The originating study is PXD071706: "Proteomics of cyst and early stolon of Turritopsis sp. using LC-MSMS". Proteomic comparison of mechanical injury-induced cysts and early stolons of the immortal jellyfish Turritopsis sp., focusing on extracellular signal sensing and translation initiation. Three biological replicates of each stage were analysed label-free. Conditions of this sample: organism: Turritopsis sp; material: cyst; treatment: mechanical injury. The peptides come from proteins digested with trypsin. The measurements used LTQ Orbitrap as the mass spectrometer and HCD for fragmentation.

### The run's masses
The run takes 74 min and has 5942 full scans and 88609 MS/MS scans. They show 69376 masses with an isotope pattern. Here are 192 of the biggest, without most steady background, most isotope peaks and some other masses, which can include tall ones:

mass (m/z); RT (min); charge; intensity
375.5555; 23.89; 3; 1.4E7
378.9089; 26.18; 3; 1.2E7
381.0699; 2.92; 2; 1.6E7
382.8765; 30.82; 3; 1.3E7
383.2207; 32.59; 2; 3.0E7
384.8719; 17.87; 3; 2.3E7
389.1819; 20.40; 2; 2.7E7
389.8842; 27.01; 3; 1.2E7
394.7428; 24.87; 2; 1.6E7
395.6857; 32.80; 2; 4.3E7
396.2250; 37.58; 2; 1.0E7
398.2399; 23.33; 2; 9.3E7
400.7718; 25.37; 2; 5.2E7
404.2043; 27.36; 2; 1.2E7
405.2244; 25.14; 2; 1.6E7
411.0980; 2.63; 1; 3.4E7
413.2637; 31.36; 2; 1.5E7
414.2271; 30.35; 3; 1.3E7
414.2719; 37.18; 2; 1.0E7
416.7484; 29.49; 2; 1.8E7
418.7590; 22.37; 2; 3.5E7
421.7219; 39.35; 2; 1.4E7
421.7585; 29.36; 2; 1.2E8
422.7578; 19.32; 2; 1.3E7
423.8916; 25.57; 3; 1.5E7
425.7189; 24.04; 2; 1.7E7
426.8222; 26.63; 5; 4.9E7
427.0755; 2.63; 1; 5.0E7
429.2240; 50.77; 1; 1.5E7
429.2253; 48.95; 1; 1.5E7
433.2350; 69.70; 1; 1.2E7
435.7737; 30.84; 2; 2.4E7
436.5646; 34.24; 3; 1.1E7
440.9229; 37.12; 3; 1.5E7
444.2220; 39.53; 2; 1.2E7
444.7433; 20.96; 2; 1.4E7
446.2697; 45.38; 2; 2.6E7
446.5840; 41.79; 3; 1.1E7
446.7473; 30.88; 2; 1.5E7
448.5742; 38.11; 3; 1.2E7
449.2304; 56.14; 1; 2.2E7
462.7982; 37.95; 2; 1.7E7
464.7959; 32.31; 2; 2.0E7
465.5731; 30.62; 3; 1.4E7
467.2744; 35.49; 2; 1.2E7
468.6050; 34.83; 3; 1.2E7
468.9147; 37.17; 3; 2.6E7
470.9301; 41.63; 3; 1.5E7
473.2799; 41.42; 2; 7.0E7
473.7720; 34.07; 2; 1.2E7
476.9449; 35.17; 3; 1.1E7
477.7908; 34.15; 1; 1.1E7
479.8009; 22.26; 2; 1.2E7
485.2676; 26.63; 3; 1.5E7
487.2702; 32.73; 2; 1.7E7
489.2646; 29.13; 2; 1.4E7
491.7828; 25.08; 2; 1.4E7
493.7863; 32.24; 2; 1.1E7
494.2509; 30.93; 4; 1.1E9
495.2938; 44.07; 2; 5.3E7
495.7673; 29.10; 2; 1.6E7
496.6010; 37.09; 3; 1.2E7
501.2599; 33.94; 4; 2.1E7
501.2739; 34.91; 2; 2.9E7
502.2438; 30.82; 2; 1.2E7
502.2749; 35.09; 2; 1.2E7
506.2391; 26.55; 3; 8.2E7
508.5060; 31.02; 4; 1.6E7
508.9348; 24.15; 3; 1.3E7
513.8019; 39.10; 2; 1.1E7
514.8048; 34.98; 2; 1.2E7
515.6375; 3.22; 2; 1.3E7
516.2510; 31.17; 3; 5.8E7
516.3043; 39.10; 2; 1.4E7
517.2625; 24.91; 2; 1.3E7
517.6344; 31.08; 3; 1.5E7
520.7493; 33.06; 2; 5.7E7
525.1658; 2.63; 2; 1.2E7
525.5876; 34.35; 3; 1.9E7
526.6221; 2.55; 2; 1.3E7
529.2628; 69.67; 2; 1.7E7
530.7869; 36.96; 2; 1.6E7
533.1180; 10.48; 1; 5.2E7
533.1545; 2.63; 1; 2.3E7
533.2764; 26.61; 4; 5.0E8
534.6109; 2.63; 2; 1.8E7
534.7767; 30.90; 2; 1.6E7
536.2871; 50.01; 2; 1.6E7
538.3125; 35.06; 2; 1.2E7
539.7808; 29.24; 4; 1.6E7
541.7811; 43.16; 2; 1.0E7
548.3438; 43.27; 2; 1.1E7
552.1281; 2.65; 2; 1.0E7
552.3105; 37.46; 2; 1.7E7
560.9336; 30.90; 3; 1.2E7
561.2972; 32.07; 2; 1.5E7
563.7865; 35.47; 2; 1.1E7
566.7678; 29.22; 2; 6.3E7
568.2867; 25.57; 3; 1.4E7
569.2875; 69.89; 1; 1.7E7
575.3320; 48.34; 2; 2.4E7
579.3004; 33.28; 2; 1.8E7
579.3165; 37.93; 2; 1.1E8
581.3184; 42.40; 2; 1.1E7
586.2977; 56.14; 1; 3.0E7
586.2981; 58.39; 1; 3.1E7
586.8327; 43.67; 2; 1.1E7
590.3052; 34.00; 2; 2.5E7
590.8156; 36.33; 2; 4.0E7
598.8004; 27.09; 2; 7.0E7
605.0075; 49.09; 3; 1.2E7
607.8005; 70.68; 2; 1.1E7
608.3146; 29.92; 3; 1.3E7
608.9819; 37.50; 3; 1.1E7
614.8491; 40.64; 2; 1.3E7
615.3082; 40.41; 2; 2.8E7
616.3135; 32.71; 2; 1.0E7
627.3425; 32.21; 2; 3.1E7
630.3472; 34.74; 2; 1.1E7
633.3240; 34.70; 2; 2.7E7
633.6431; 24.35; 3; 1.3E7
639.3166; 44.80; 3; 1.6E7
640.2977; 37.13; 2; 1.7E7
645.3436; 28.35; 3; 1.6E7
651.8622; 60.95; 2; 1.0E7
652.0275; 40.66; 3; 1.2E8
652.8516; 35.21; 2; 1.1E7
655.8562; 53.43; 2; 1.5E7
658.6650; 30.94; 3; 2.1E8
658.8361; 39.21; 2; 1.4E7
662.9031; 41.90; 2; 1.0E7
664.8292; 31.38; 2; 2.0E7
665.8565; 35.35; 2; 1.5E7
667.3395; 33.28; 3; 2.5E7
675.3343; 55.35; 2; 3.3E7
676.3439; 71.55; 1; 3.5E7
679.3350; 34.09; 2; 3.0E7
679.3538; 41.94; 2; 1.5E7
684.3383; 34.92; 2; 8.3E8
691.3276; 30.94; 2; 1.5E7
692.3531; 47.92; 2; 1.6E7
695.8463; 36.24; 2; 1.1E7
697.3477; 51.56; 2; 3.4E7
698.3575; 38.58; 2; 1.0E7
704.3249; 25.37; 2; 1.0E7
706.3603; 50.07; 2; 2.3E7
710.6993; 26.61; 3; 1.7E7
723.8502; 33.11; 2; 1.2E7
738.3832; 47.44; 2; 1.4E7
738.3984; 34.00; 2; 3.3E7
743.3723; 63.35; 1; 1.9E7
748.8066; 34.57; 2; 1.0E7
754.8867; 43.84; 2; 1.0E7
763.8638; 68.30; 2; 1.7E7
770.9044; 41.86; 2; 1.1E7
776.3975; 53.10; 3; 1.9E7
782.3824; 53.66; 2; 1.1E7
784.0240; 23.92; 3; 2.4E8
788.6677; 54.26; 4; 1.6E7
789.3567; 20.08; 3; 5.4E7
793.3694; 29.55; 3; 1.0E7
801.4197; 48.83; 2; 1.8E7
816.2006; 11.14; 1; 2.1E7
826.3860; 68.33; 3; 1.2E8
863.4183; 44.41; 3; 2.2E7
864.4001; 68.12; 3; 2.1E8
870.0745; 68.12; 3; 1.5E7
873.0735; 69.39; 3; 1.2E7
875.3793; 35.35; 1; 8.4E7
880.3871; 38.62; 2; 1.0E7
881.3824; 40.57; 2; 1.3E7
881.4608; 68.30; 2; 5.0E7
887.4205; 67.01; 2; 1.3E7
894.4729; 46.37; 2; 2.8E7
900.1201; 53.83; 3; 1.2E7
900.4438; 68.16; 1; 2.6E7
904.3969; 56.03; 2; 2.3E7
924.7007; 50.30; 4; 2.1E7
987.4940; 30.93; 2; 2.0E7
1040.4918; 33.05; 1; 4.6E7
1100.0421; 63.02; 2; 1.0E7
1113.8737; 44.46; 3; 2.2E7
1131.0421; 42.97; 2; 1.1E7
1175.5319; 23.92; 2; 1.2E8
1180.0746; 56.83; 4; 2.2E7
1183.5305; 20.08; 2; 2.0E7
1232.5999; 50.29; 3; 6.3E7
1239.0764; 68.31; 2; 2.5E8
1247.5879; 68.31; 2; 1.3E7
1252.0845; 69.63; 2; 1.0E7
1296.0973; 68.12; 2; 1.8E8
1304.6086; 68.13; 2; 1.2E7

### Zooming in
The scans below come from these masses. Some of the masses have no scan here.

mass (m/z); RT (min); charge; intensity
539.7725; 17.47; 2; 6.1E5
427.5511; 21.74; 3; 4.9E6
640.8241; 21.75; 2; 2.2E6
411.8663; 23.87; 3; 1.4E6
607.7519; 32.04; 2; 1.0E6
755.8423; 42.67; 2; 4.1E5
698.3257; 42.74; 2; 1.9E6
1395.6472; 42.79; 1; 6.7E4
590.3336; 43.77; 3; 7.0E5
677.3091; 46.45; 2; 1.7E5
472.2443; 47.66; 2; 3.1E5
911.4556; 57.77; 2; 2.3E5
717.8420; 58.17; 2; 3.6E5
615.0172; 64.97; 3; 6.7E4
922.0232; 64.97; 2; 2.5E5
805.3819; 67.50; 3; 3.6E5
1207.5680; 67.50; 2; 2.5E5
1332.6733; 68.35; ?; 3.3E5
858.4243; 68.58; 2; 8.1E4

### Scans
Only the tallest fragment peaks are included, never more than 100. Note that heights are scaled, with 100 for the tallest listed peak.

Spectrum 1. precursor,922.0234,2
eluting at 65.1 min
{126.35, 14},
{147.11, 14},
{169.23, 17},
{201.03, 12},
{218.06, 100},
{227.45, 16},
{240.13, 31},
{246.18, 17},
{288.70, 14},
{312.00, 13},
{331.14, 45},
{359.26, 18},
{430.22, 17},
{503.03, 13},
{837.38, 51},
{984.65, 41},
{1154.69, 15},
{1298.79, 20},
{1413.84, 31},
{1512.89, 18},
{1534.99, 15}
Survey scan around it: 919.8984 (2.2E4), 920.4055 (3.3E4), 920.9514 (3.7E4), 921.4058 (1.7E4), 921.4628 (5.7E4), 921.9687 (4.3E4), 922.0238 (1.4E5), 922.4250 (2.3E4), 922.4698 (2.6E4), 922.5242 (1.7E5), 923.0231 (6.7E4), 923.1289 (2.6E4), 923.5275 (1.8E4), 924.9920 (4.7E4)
Annotated peaks:
* 147.11 = y1+
* 246.18 = y2+
* 359.26 = y3+
* 984.65 = y9+
* 1298.79 = y12+
* 1413.84 = y13+
* 1512.89 = y14+
* 218.06 = b2+
* 331.14 = b3+
* 430.22 = b4+
Proposed peptide: GC[Carbamidomethyl]IVDSNLSVLNLVIVK
Certainty: 99%

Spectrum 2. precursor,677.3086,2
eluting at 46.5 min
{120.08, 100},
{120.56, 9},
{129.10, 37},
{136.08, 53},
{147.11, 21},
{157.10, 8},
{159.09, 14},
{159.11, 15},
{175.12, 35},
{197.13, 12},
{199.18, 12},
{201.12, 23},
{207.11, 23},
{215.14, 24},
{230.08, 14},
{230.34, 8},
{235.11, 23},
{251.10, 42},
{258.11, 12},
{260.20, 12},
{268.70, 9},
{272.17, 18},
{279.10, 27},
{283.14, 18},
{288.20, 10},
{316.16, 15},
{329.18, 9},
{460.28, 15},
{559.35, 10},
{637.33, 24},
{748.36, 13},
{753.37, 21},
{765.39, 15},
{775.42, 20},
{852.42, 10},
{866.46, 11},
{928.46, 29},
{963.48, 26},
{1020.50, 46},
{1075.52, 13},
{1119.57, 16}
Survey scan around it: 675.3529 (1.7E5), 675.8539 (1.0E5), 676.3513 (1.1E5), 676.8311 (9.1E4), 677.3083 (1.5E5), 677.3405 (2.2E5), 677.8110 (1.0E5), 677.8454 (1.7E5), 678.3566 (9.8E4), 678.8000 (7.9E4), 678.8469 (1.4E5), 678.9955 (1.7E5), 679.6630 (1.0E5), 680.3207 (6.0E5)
Annotated peaks:
* 175.12 = y1+
* 288.20 = y2+
* 637.33 = y5+
* 765.39 = y6+
* 928.46 = y7+
* 1075.52 = y8+
* 279.10 = b2+
* 748.36 = y6-NH3+
* 251.10 = a2+
* 120.08 = imm F
* 136.08 = imm Y
Proposed peptide: DYFYQYGEIR
Certainty: 99%

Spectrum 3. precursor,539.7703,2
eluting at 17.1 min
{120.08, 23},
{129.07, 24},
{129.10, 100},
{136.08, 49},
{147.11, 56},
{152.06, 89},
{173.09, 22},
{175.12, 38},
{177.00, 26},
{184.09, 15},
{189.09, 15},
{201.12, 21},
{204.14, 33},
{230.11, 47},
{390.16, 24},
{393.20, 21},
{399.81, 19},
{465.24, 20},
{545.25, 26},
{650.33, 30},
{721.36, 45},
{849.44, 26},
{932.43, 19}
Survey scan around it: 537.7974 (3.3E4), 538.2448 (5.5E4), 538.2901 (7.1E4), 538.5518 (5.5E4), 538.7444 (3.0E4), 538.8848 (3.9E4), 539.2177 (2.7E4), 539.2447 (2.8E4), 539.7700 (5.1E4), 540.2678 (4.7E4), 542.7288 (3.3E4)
Annotated peaks:
* 147.11 = y1+
* 204.14 = y2+
* 465.24 = y4+
* 650.33 = y6+
* 721.36 = y7+
* 849.44 = y8+
* 129.07 = b2+
* 230.11 = b3+
* 932.43 = b10+
* 129.10 = y1-H2O+
* 173.09 = internal AT
* 120.08 = imm F
Proposed peptide: GATQAGQNFGK
Certainty: 95%

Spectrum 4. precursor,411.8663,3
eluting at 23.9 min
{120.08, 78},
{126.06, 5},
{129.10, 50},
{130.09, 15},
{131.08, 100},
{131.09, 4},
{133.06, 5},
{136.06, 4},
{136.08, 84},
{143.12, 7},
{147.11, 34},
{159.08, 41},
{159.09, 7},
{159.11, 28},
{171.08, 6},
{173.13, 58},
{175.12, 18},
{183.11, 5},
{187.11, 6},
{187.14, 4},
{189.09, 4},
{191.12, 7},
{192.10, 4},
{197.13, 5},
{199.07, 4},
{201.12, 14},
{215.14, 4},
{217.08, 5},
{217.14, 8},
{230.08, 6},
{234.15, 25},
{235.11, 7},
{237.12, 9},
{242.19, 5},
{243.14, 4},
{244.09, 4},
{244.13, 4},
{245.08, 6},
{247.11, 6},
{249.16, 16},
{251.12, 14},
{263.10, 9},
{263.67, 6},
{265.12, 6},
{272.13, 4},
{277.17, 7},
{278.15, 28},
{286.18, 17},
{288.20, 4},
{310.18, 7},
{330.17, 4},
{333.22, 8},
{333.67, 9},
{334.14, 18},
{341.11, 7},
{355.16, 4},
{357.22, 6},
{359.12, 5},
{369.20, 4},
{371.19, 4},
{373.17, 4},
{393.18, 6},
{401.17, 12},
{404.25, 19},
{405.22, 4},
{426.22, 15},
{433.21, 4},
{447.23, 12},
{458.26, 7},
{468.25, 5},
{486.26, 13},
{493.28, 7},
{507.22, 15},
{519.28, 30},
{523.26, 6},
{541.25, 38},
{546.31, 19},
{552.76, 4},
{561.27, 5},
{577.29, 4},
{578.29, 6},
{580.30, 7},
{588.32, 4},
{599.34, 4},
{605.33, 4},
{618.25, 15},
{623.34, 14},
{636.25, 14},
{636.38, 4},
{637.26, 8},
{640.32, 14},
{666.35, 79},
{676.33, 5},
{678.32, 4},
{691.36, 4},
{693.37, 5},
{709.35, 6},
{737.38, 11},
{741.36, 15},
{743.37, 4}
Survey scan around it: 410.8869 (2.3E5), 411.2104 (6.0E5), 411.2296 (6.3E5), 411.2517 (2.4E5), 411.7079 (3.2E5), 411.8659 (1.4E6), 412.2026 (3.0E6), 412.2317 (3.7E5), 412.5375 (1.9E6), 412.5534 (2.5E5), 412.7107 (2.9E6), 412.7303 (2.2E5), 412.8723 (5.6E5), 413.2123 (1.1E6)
Annotated peaks:
* 175.12 = y1+
* 369.20 = y3+
* 426.22 = y4+
* 541.25 = y5+
* 640.32 = y6+
* 741.36 = y7+
* 371.19 = y7++
* 217.08 = b2+
* 330.17 = b3+
* 199.07 = b2-H2O+
* 189.09 = a2+
* 136.08 = imm Y
Proposed peptide: ESIYTVDGGHR
Certainty: 50%
Competing matches: ESLYTVDGGHR (50%)
I/L variants: identical fragment masses.

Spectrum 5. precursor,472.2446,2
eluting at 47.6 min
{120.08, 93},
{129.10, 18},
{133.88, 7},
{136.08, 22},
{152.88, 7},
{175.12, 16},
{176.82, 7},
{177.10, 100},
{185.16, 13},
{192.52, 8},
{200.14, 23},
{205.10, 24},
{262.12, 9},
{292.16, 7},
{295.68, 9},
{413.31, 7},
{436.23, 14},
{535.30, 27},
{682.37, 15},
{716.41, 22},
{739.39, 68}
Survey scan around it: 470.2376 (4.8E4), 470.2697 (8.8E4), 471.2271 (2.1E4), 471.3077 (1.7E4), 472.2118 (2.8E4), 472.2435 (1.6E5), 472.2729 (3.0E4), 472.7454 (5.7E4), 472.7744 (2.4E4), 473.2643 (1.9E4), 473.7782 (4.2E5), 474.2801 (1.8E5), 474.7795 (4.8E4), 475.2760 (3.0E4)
Annotated peaks:
* 175.12 = y1+
* 436.23 = y3+
* 535.30 = y4+
* 682.37 = y5+
* 739.39 = y6+
* 205.10 = b2+
* 262.12 = b3+
* 177.10 = a2+
* 120.08 = imm F
Proposed peptide: GFGFVNFR
Certainty: 99%

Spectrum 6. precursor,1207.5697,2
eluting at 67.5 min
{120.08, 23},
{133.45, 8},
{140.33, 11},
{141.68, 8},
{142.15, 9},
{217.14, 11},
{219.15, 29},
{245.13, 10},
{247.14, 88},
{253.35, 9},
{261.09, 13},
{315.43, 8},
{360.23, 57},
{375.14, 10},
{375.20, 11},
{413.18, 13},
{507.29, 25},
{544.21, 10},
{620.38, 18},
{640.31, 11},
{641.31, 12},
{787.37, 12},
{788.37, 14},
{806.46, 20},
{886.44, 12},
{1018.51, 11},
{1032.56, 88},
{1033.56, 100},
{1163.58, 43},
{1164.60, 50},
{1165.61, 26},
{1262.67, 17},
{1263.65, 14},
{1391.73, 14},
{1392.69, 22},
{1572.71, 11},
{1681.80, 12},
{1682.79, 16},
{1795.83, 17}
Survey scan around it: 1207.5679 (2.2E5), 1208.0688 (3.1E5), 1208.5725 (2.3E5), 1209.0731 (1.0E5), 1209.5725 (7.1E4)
Annotated peaks:
* 507.29 = y4+
* 620.38 = y5+
* 806.46 = y6+
* 1032.56 = y8+
* 1163.58 = y9+
* 1262.67 = y10+
* 247.14 = b2+
* 360.23 = b3+
* 219.15 = a2+
* 217.14 = internal IM-CO
* 245.13 = internal IM
* 261.09 = internal ME
* 375.20 = internal LNF
* 413.18 = internal PEW
* 640.31 = internal PEWLN
* 120.08 = imm F
* 1033.56 = y8+ isotope
* 1164.60 = y9+ isotope
Proposed peptide: VFIMENC[Carbamidomethyl]EEVMPEWLNFVK
Certainty: 90%

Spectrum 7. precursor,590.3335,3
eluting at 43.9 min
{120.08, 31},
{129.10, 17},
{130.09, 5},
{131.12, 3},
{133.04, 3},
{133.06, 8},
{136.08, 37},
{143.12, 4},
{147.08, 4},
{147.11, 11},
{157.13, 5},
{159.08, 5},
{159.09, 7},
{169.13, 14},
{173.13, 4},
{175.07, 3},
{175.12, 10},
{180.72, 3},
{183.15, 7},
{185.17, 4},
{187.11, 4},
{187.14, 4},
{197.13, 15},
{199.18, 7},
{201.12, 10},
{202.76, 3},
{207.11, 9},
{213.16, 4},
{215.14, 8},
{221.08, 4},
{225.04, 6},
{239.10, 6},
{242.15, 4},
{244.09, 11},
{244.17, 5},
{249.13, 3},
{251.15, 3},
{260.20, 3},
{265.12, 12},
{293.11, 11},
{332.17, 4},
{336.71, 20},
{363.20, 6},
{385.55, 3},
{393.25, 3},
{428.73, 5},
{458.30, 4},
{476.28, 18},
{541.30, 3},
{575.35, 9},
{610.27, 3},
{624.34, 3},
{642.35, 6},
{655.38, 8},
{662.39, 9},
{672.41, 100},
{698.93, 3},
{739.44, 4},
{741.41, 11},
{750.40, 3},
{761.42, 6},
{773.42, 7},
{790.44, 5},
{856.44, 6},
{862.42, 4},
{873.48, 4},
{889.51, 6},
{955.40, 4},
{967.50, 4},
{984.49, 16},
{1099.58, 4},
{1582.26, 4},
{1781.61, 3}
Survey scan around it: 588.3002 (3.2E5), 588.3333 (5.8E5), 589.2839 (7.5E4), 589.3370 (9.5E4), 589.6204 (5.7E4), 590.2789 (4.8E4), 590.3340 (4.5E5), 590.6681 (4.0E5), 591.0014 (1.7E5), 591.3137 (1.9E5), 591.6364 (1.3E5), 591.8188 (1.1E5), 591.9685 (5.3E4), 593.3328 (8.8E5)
Annotated peaks:
* 175.12 = y1+
* 363.20 = y3+
* 476.28 = y4+
* 575.35 = y5+
* 672.41 = y6+
* 336.71 = y6++
* 393.25 = y7++
* 541.30 = b5+
* 642.35 = b6+
* 741.41 = b7+
* 856.44 = b8+
* 428.73 = b8++
* 984.49 = b9+
* 655.38 = y6-NH3+
* 662.39 = y12-H2O++
* 624.34 = b6-H2O+
* 175.07 = a2+
Proposed peptide: SDKPITVDQIPVLSTR
Certainty: 99%

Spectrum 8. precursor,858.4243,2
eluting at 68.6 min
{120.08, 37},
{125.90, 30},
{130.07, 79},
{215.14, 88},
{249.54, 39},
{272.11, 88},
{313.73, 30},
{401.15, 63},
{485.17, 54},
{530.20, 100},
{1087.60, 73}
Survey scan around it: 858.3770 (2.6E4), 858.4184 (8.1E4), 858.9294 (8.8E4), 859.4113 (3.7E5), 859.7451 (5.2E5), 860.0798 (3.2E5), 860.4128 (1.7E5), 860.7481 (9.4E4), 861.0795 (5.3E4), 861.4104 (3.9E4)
Annotated peaks:
* 1087.60 = y9+
* 272.11 = b2+
* 401.15 = b3+
* 530.20 = b4+
* 130.07 = a1+
Proposed peptide: [Delta:H(2)C(2)]-MNEEVEDLLLDLEK
Certainty: 40%
Competing matches: something else (60%)

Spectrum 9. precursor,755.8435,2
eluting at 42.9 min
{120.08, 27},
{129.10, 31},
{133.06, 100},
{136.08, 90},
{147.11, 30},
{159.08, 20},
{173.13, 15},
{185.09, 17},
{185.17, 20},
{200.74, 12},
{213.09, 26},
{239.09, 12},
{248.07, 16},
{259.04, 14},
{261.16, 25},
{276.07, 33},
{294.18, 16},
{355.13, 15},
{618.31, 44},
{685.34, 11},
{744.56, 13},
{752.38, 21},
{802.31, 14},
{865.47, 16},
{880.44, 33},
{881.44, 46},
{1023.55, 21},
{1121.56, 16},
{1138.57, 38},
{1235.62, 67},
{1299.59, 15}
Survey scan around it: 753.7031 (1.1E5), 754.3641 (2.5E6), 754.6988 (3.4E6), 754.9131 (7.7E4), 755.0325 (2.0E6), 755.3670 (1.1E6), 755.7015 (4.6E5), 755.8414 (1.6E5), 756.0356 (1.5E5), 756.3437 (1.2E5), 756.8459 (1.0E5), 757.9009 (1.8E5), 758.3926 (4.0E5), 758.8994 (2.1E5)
Annotated peaks:
* 147.11 = y1+
* 294.18 = y2+
* 752.38 = y6+
* 865.47 = y7+
* 1023.55 = y9+
* 1138.57 = y10+
* 1235.62 = y11+
* 618.31 = y11++
* 276.07 = b2+
* 129.10 = y1-H2O+
* 248.07 = a2+
* 120.08 = imm F
Proposed peptide: DC[Carbamidomethyl]PDGTLTVEEFK
Certainty: 99%

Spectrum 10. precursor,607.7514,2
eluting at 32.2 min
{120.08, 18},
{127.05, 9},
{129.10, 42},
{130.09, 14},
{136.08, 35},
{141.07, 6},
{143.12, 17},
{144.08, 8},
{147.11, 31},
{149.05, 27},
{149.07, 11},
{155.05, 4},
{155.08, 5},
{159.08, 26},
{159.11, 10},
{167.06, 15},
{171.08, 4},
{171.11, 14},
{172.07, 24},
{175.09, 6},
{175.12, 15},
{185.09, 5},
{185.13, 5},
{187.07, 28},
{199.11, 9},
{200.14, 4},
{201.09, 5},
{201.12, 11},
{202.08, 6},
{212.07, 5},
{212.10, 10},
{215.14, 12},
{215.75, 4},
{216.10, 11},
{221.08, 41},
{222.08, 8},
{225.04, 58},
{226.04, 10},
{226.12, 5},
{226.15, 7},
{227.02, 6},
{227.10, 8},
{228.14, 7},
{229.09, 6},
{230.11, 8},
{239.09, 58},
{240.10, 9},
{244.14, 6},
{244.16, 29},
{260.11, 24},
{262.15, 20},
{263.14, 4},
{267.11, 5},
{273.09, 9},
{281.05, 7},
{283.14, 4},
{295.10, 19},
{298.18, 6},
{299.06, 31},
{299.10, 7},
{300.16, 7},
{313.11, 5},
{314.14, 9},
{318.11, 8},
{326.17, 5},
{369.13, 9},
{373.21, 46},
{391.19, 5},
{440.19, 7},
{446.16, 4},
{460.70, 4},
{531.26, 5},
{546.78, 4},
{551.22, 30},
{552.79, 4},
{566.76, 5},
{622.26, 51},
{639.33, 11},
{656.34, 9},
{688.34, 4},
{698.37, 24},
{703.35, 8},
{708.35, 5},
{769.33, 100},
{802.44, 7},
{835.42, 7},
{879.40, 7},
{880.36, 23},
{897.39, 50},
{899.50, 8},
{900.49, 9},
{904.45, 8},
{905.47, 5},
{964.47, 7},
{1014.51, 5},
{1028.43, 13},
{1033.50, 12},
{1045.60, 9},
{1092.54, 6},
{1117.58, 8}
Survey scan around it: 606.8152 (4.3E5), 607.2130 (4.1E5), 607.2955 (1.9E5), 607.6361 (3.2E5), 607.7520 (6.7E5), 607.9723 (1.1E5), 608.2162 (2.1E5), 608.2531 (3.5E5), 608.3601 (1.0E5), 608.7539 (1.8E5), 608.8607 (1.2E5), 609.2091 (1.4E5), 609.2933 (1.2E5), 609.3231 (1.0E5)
Annotated peaks:
* 175.12 = y1+
* 262.15 = y2+
* 391.19 = y3+
* 551.22 = y4+
* 622.26 = y5+
* 769.33 = y6+
* 897.39 = y7+
* 1028.43 = y8+
* 187.07 = b2+
* 318.11 = b3+
* 880.36 = y7-NH3+
* 440.19 = y7-H2O++
* 159.08 = a2+
* 120.08 = imm F
Proposed peptide: DAMQFAC[Carbamidomethyl]ESR
Certainty: 99%

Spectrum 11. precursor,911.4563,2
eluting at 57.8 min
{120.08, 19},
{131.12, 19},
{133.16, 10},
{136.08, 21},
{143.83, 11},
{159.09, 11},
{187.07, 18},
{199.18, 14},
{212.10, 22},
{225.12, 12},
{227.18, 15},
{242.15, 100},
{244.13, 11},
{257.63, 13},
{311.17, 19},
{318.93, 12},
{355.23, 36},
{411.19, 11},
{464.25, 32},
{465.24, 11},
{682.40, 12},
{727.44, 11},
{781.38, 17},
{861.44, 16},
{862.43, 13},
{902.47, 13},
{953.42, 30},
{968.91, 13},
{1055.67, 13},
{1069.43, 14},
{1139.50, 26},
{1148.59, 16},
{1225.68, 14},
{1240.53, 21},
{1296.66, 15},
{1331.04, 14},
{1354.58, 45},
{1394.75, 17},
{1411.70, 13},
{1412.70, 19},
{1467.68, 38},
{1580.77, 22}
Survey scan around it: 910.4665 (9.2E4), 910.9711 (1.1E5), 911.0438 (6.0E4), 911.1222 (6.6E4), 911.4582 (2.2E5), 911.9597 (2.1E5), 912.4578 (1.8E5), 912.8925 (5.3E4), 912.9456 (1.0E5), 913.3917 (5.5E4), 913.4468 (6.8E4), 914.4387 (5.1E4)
Annotated peaks:
* 781.38 = y5+
* 953.42 = y7+
* 1139.50 = y9+
* 1240.53 = y10+
* 1354.58 = y11+
* 1467.68 = y12+
* 1580.77 = y13+
* 242.15 = b2+
* 355.23 = b3+
* 225.12 = b2-NH3+
* 187.07 = internal AD
* 199.18 = internal II-CO
* 227.18 = internal II
* 136.08 = imm Y
* 159.09 = imm W
Proposed peptide: LQIINTADGDWWYAR
Certainty: 99%

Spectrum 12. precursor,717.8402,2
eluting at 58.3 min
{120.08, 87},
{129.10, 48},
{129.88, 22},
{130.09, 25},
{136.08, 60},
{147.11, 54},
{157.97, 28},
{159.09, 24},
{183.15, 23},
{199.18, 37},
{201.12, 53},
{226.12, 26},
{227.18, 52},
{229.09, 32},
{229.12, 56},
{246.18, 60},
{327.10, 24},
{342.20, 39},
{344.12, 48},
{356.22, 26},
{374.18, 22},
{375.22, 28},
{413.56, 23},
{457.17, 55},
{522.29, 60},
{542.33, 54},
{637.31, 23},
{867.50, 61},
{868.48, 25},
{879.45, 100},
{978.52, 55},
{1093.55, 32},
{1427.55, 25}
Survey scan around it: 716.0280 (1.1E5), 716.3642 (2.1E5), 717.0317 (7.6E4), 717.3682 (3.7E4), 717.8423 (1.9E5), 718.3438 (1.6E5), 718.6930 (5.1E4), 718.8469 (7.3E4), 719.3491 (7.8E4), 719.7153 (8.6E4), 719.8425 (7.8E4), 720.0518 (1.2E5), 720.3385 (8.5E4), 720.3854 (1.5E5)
Annotated peaks:
* 147.11 = y1+
* 246.18 = y2+
* 375.22 = y3+
* 522.29 = y4+
* 879.45 = y7+
* 978.52 = y8+
* 1093.55 = y9+
* 457.17 = b4+
* 129.10 = y1-H2O+
* 130.09 = y1-NH3+
* 201.12 = internal EV-CO
* 229.09 = internal NN
* 229.12 = internal EV
* 344.12 = internal NND
* 120.08 = imm F
Proposed peptide: [Acetyl]-ANNDVDELFEVK
Certainty: 99%

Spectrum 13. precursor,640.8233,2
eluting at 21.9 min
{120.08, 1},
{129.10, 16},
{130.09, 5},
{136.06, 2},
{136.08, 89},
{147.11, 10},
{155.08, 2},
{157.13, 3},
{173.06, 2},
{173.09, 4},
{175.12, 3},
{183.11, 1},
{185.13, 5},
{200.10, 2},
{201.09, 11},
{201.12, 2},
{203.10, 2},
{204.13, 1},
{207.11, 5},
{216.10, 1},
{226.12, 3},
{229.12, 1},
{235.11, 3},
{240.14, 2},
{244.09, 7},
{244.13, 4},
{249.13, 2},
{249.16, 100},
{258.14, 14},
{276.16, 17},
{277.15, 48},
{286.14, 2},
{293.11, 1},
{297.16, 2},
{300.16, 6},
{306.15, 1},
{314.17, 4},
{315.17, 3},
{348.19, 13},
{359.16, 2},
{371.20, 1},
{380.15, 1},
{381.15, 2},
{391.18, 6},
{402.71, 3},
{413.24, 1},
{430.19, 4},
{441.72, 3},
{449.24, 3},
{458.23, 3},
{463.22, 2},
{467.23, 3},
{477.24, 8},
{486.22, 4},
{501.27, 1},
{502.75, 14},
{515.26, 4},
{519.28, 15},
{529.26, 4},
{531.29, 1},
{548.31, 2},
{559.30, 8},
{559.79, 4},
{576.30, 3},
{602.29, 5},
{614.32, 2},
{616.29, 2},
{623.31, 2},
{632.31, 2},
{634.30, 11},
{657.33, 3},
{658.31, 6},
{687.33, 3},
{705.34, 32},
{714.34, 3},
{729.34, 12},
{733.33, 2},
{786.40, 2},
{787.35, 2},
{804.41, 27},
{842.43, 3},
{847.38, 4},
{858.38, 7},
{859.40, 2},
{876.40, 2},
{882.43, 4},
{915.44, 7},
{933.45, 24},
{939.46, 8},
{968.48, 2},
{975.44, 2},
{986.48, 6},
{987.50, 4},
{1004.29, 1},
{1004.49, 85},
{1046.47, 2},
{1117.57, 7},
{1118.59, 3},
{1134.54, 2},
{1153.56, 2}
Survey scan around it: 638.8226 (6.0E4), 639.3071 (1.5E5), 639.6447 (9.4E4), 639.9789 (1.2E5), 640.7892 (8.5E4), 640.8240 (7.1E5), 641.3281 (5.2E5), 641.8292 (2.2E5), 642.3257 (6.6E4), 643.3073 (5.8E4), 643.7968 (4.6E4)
Annotated peaks:
* 147.11 = y1+
* 204.13 = y2+
* 804.41 = y7+
* 402.71 = y7++
* 933.45 = y8+
* 467.23 = y8++
* 348.19 = b3+
* 477.24 = b4+
* 576.30 = b5+
* 705.34 = b6+
* 1134.54 = b10+
* 129.10 = y1-H2O+
* 130.09 = y1-NH3+
* 786.40 = y7-H2O+
* 915.44 = y8-H2O+
* 458.23 = y8-H2O++
* 449.24 = a4+
* 548.31 = a5+
* 632.31 = precursor-NH3++
* 120.08 = imm F
Proposed peptide: FISEVEEKDGK
Certainty: 90%

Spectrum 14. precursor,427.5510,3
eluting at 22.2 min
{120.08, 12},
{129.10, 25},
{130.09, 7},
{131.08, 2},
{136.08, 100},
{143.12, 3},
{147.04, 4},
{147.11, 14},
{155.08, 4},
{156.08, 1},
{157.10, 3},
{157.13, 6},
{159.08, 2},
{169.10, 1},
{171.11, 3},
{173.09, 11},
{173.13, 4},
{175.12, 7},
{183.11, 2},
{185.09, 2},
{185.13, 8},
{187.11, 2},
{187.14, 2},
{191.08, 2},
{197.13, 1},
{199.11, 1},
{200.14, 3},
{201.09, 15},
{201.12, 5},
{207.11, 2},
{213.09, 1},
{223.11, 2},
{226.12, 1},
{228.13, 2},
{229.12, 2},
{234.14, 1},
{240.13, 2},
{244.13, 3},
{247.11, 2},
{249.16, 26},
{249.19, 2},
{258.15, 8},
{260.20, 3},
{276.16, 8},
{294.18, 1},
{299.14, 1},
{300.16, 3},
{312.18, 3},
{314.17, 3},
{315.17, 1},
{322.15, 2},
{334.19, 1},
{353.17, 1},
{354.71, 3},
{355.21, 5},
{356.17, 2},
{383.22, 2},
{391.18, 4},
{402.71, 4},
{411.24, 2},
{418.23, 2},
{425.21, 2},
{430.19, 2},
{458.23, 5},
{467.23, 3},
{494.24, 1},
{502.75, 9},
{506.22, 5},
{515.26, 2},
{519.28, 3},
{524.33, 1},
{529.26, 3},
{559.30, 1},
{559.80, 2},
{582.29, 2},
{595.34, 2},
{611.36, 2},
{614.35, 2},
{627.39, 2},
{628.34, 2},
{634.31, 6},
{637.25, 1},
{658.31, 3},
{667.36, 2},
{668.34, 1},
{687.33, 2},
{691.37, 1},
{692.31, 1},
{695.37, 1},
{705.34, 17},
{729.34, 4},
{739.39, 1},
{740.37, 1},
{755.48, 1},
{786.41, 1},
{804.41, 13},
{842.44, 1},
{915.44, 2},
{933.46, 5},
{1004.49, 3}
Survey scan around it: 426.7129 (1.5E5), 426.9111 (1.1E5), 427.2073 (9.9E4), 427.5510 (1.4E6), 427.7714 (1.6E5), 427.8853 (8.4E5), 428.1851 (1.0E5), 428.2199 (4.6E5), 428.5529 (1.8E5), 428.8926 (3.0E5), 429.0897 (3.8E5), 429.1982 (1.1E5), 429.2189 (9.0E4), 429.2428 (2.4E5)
Same neutral mass as scan 13, at another charge and at about the same time. The peaks in common include scan 13's b6+, y1+, y7+, y7++, y8+ and y8++.
Annotated peaks:
* 147.11 = y1+
* 353.17 = y6++
* 804.41 = y7+
* 402.71 = y7++
* 933.46 = y8+
* 467.23 = y8++
* 705.34 = b6+
* 129.10 = y1-H2O+
* 130.09 = y1-NH3+
* 187.11 = y2-NH3+
* 915.44 = y8-H2O+
* 458.23 = y8-H2O++
* 687.33 = b6-H2O+
* 120.08 = imm F
Proposed peptide: FISEVEEKDGK
Certainty: 99%

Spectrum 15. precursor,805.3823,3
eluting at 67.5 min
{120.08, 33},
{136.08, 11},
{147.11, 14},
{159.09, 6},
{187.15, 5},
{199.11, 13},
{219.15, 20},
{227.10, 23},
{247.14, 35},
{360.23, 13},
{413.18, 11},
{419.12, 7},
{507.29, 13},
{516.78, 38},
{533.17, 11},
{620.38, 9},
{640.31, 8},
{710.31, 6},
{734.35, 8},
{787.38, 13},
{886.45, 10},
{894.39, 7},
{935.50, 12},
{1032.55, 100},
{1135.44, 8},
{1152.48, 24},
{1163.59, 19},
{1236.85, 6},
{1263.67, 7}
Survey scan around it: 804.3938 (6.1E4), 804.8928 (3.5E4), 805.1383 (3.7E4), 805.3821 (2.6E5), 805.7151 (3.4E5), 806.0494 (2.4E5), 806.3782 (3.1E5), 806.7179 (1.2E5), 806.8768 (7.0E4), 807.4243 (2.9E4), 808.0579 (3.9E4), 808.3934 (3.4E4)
Same neutral mass as scan 6, in a different charge state and at about the same time. Shared peaks include that scan's b2+, b3+, y4+, y5+, y8+ and y9+.
Annotated peaks:
* 147.11 = y1+
* 507.29 = y4+
* 620.38 = y5+
* 935.50 = y7+
* 1032.55 = y8+
* 516.78 = y8++
* 1163.59 = y9+
* 247.14 = b2+
* 360.23 = b3+
* 734.35 = b6+
* 894.39 = b7+
* 1152.48 = b9+
* 1135.44 = b9-NH3+
* 219.15 = a2+
* 199.11 = internal PE-CO
* 227.10 = internal PE
* 413.18 = internal PEW
* 419.12 = internal C[Carbamidomethyl]EE
* 533.17 = internal ENC[Carbamidomethyl]E
* 640.31 = internal PEWLN
* 787.38 = internal PEWLNF
* 120.08 = imm F
* 159.09 = imm W
Proposed peptide: VFIMENC[Carbamidomethyl]EEVMPEWLNFVK
Certainty: 99%

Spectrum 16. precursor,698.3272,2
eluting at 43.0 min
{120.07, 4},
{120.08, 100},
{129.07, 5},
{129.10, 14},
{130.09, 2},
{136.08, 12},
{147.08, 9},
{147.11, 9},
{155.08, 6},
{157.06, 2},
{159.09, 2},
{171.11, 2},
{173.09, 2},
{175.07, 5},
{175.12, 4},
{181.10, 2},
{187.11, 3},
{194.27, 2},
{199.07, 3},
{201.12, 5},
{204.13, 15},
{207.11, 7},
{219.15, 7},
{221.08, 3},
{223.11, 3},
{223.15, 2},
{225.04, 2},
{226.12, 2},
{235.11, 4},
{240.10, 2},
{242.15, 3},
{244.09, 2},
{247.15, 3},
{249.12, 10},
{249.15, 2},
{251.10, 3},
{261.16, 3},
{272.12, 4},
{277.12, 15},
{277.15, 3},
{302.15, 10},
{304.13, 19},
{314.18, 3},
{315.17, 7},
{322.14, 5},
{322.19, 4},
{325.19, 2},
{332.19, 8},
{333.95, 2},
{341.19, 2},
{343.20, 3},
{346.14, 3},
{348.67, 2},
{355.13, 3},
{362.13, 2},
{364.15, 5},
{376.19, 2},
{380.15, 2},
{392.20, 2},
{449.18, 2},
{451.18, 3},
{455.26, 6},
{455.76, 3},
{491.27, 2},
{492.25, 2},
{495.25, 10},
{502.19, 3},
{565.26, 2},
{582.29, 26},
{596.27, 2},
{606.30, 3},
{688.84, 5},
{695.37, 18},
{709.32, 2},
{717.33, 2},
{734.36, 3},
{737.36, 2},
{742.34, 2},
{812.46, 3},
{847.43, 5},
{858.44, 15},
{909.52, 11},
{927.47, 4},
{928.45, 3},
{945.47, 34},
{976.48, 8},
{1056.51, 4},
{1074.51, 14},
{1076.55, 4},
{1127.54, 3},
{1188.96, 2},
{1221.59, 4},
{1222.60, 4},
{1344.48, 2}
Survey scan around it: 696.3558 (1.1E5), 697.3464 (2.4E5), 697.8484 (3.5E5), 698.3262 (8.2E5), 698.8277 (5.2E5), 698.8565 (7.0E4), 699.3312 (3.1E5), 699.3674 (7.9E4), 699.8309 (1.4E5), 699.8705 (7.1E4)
Annotated peaks:
* 147.11 = y1+
* 204.13 = y2+
* 332.19 = y3+
* 495.25 = y4+
* 582.29 = y5+
* 695.37 = y6+
* 858.44 = y7+
* 945.47 = y8+
* 1074.51 = y9+
* 1221.59 = y10+
* 175.07 = b2+
* 322.14 = b3+
* 451.18 = b4+
* 129.10 = y1-H2O+
* 130.09 = y1-NH3+
* 187.11 = y2-NH3+
* 314.18 = y3-H2O+
* 315.17 = y3-NH3+
* 565.26 = y5-NH3+
* 1056.51 = y9-H2O+
* 157.06 = b2-H2O+
* 304.13 = b3-H2O+
* 147.08 = a2+
* 201.12 = internal LS
* 207.11 = internal SF-CO
* 223.11 = internal SY-CO
* 235.11 = internal SF
* 249.12 = internal FE-CO
* 251.10 = internal SY
* 277.12 = internal FE
* 277.15 = internal YL
* 346.14 = internal SFE-H2O
* 362.13 = internal ESY-H2O
* 364.15 = internal SFE
* 380.15 = internal ESY
* 492.25 = internal LSYQ
* 120.08 = imm F
* 136.08 = imm Y
* 1222.60 = y10+ isotope
Proposed peptide: SSFESYLSYQGK
Certainty: 99%

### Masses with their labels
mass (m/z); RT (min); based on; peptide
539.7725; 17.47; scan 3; GATQAGQNFGK
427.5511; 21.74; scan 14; FISEVEEKDGK
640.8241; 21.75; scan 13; FISEVEEKDGK
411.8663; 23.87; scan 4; ESIYTVDGGHR (I or L uncertain)
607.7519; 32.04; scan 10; DAMQFAC[Carbamidomethyl]ESR
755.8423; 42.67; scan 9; DC[Carbamidomethyl]PDGTLTVEEFK
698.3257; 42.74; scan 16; SSFESYLSYQGK
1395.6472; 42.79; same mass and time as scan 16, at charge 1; SSFESYLSYQGK
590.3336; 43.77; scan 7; SDKPITVDQIPVLSTR
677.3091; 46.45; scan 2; DYFYQYGEIR
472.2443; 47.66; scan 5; GFGFVNFR
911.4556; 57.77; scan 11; LQIINTADGDWWYAR
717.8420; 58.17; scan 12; [Acetyl]-ANNDVDELFEVK
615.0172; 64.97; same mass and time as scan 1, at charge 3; GC[Carbamidomethyl]IVDSNLSVLNLVIVK
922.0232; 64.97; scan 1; GC[Carbamidomethyl]IVDSNLSVLNLVIVK
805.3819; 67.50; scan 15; VFIMENC[Carbamidomethyl]EEVMPEWLNFVK
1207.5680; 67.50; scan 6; VFIMENC[Carbamidomethyl]EEVMPEWLNFVK
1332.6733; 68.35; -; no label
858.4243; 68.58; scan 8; [Delta:H(2)C(2)]-MNEEVEDLLLDLEK (only a guess)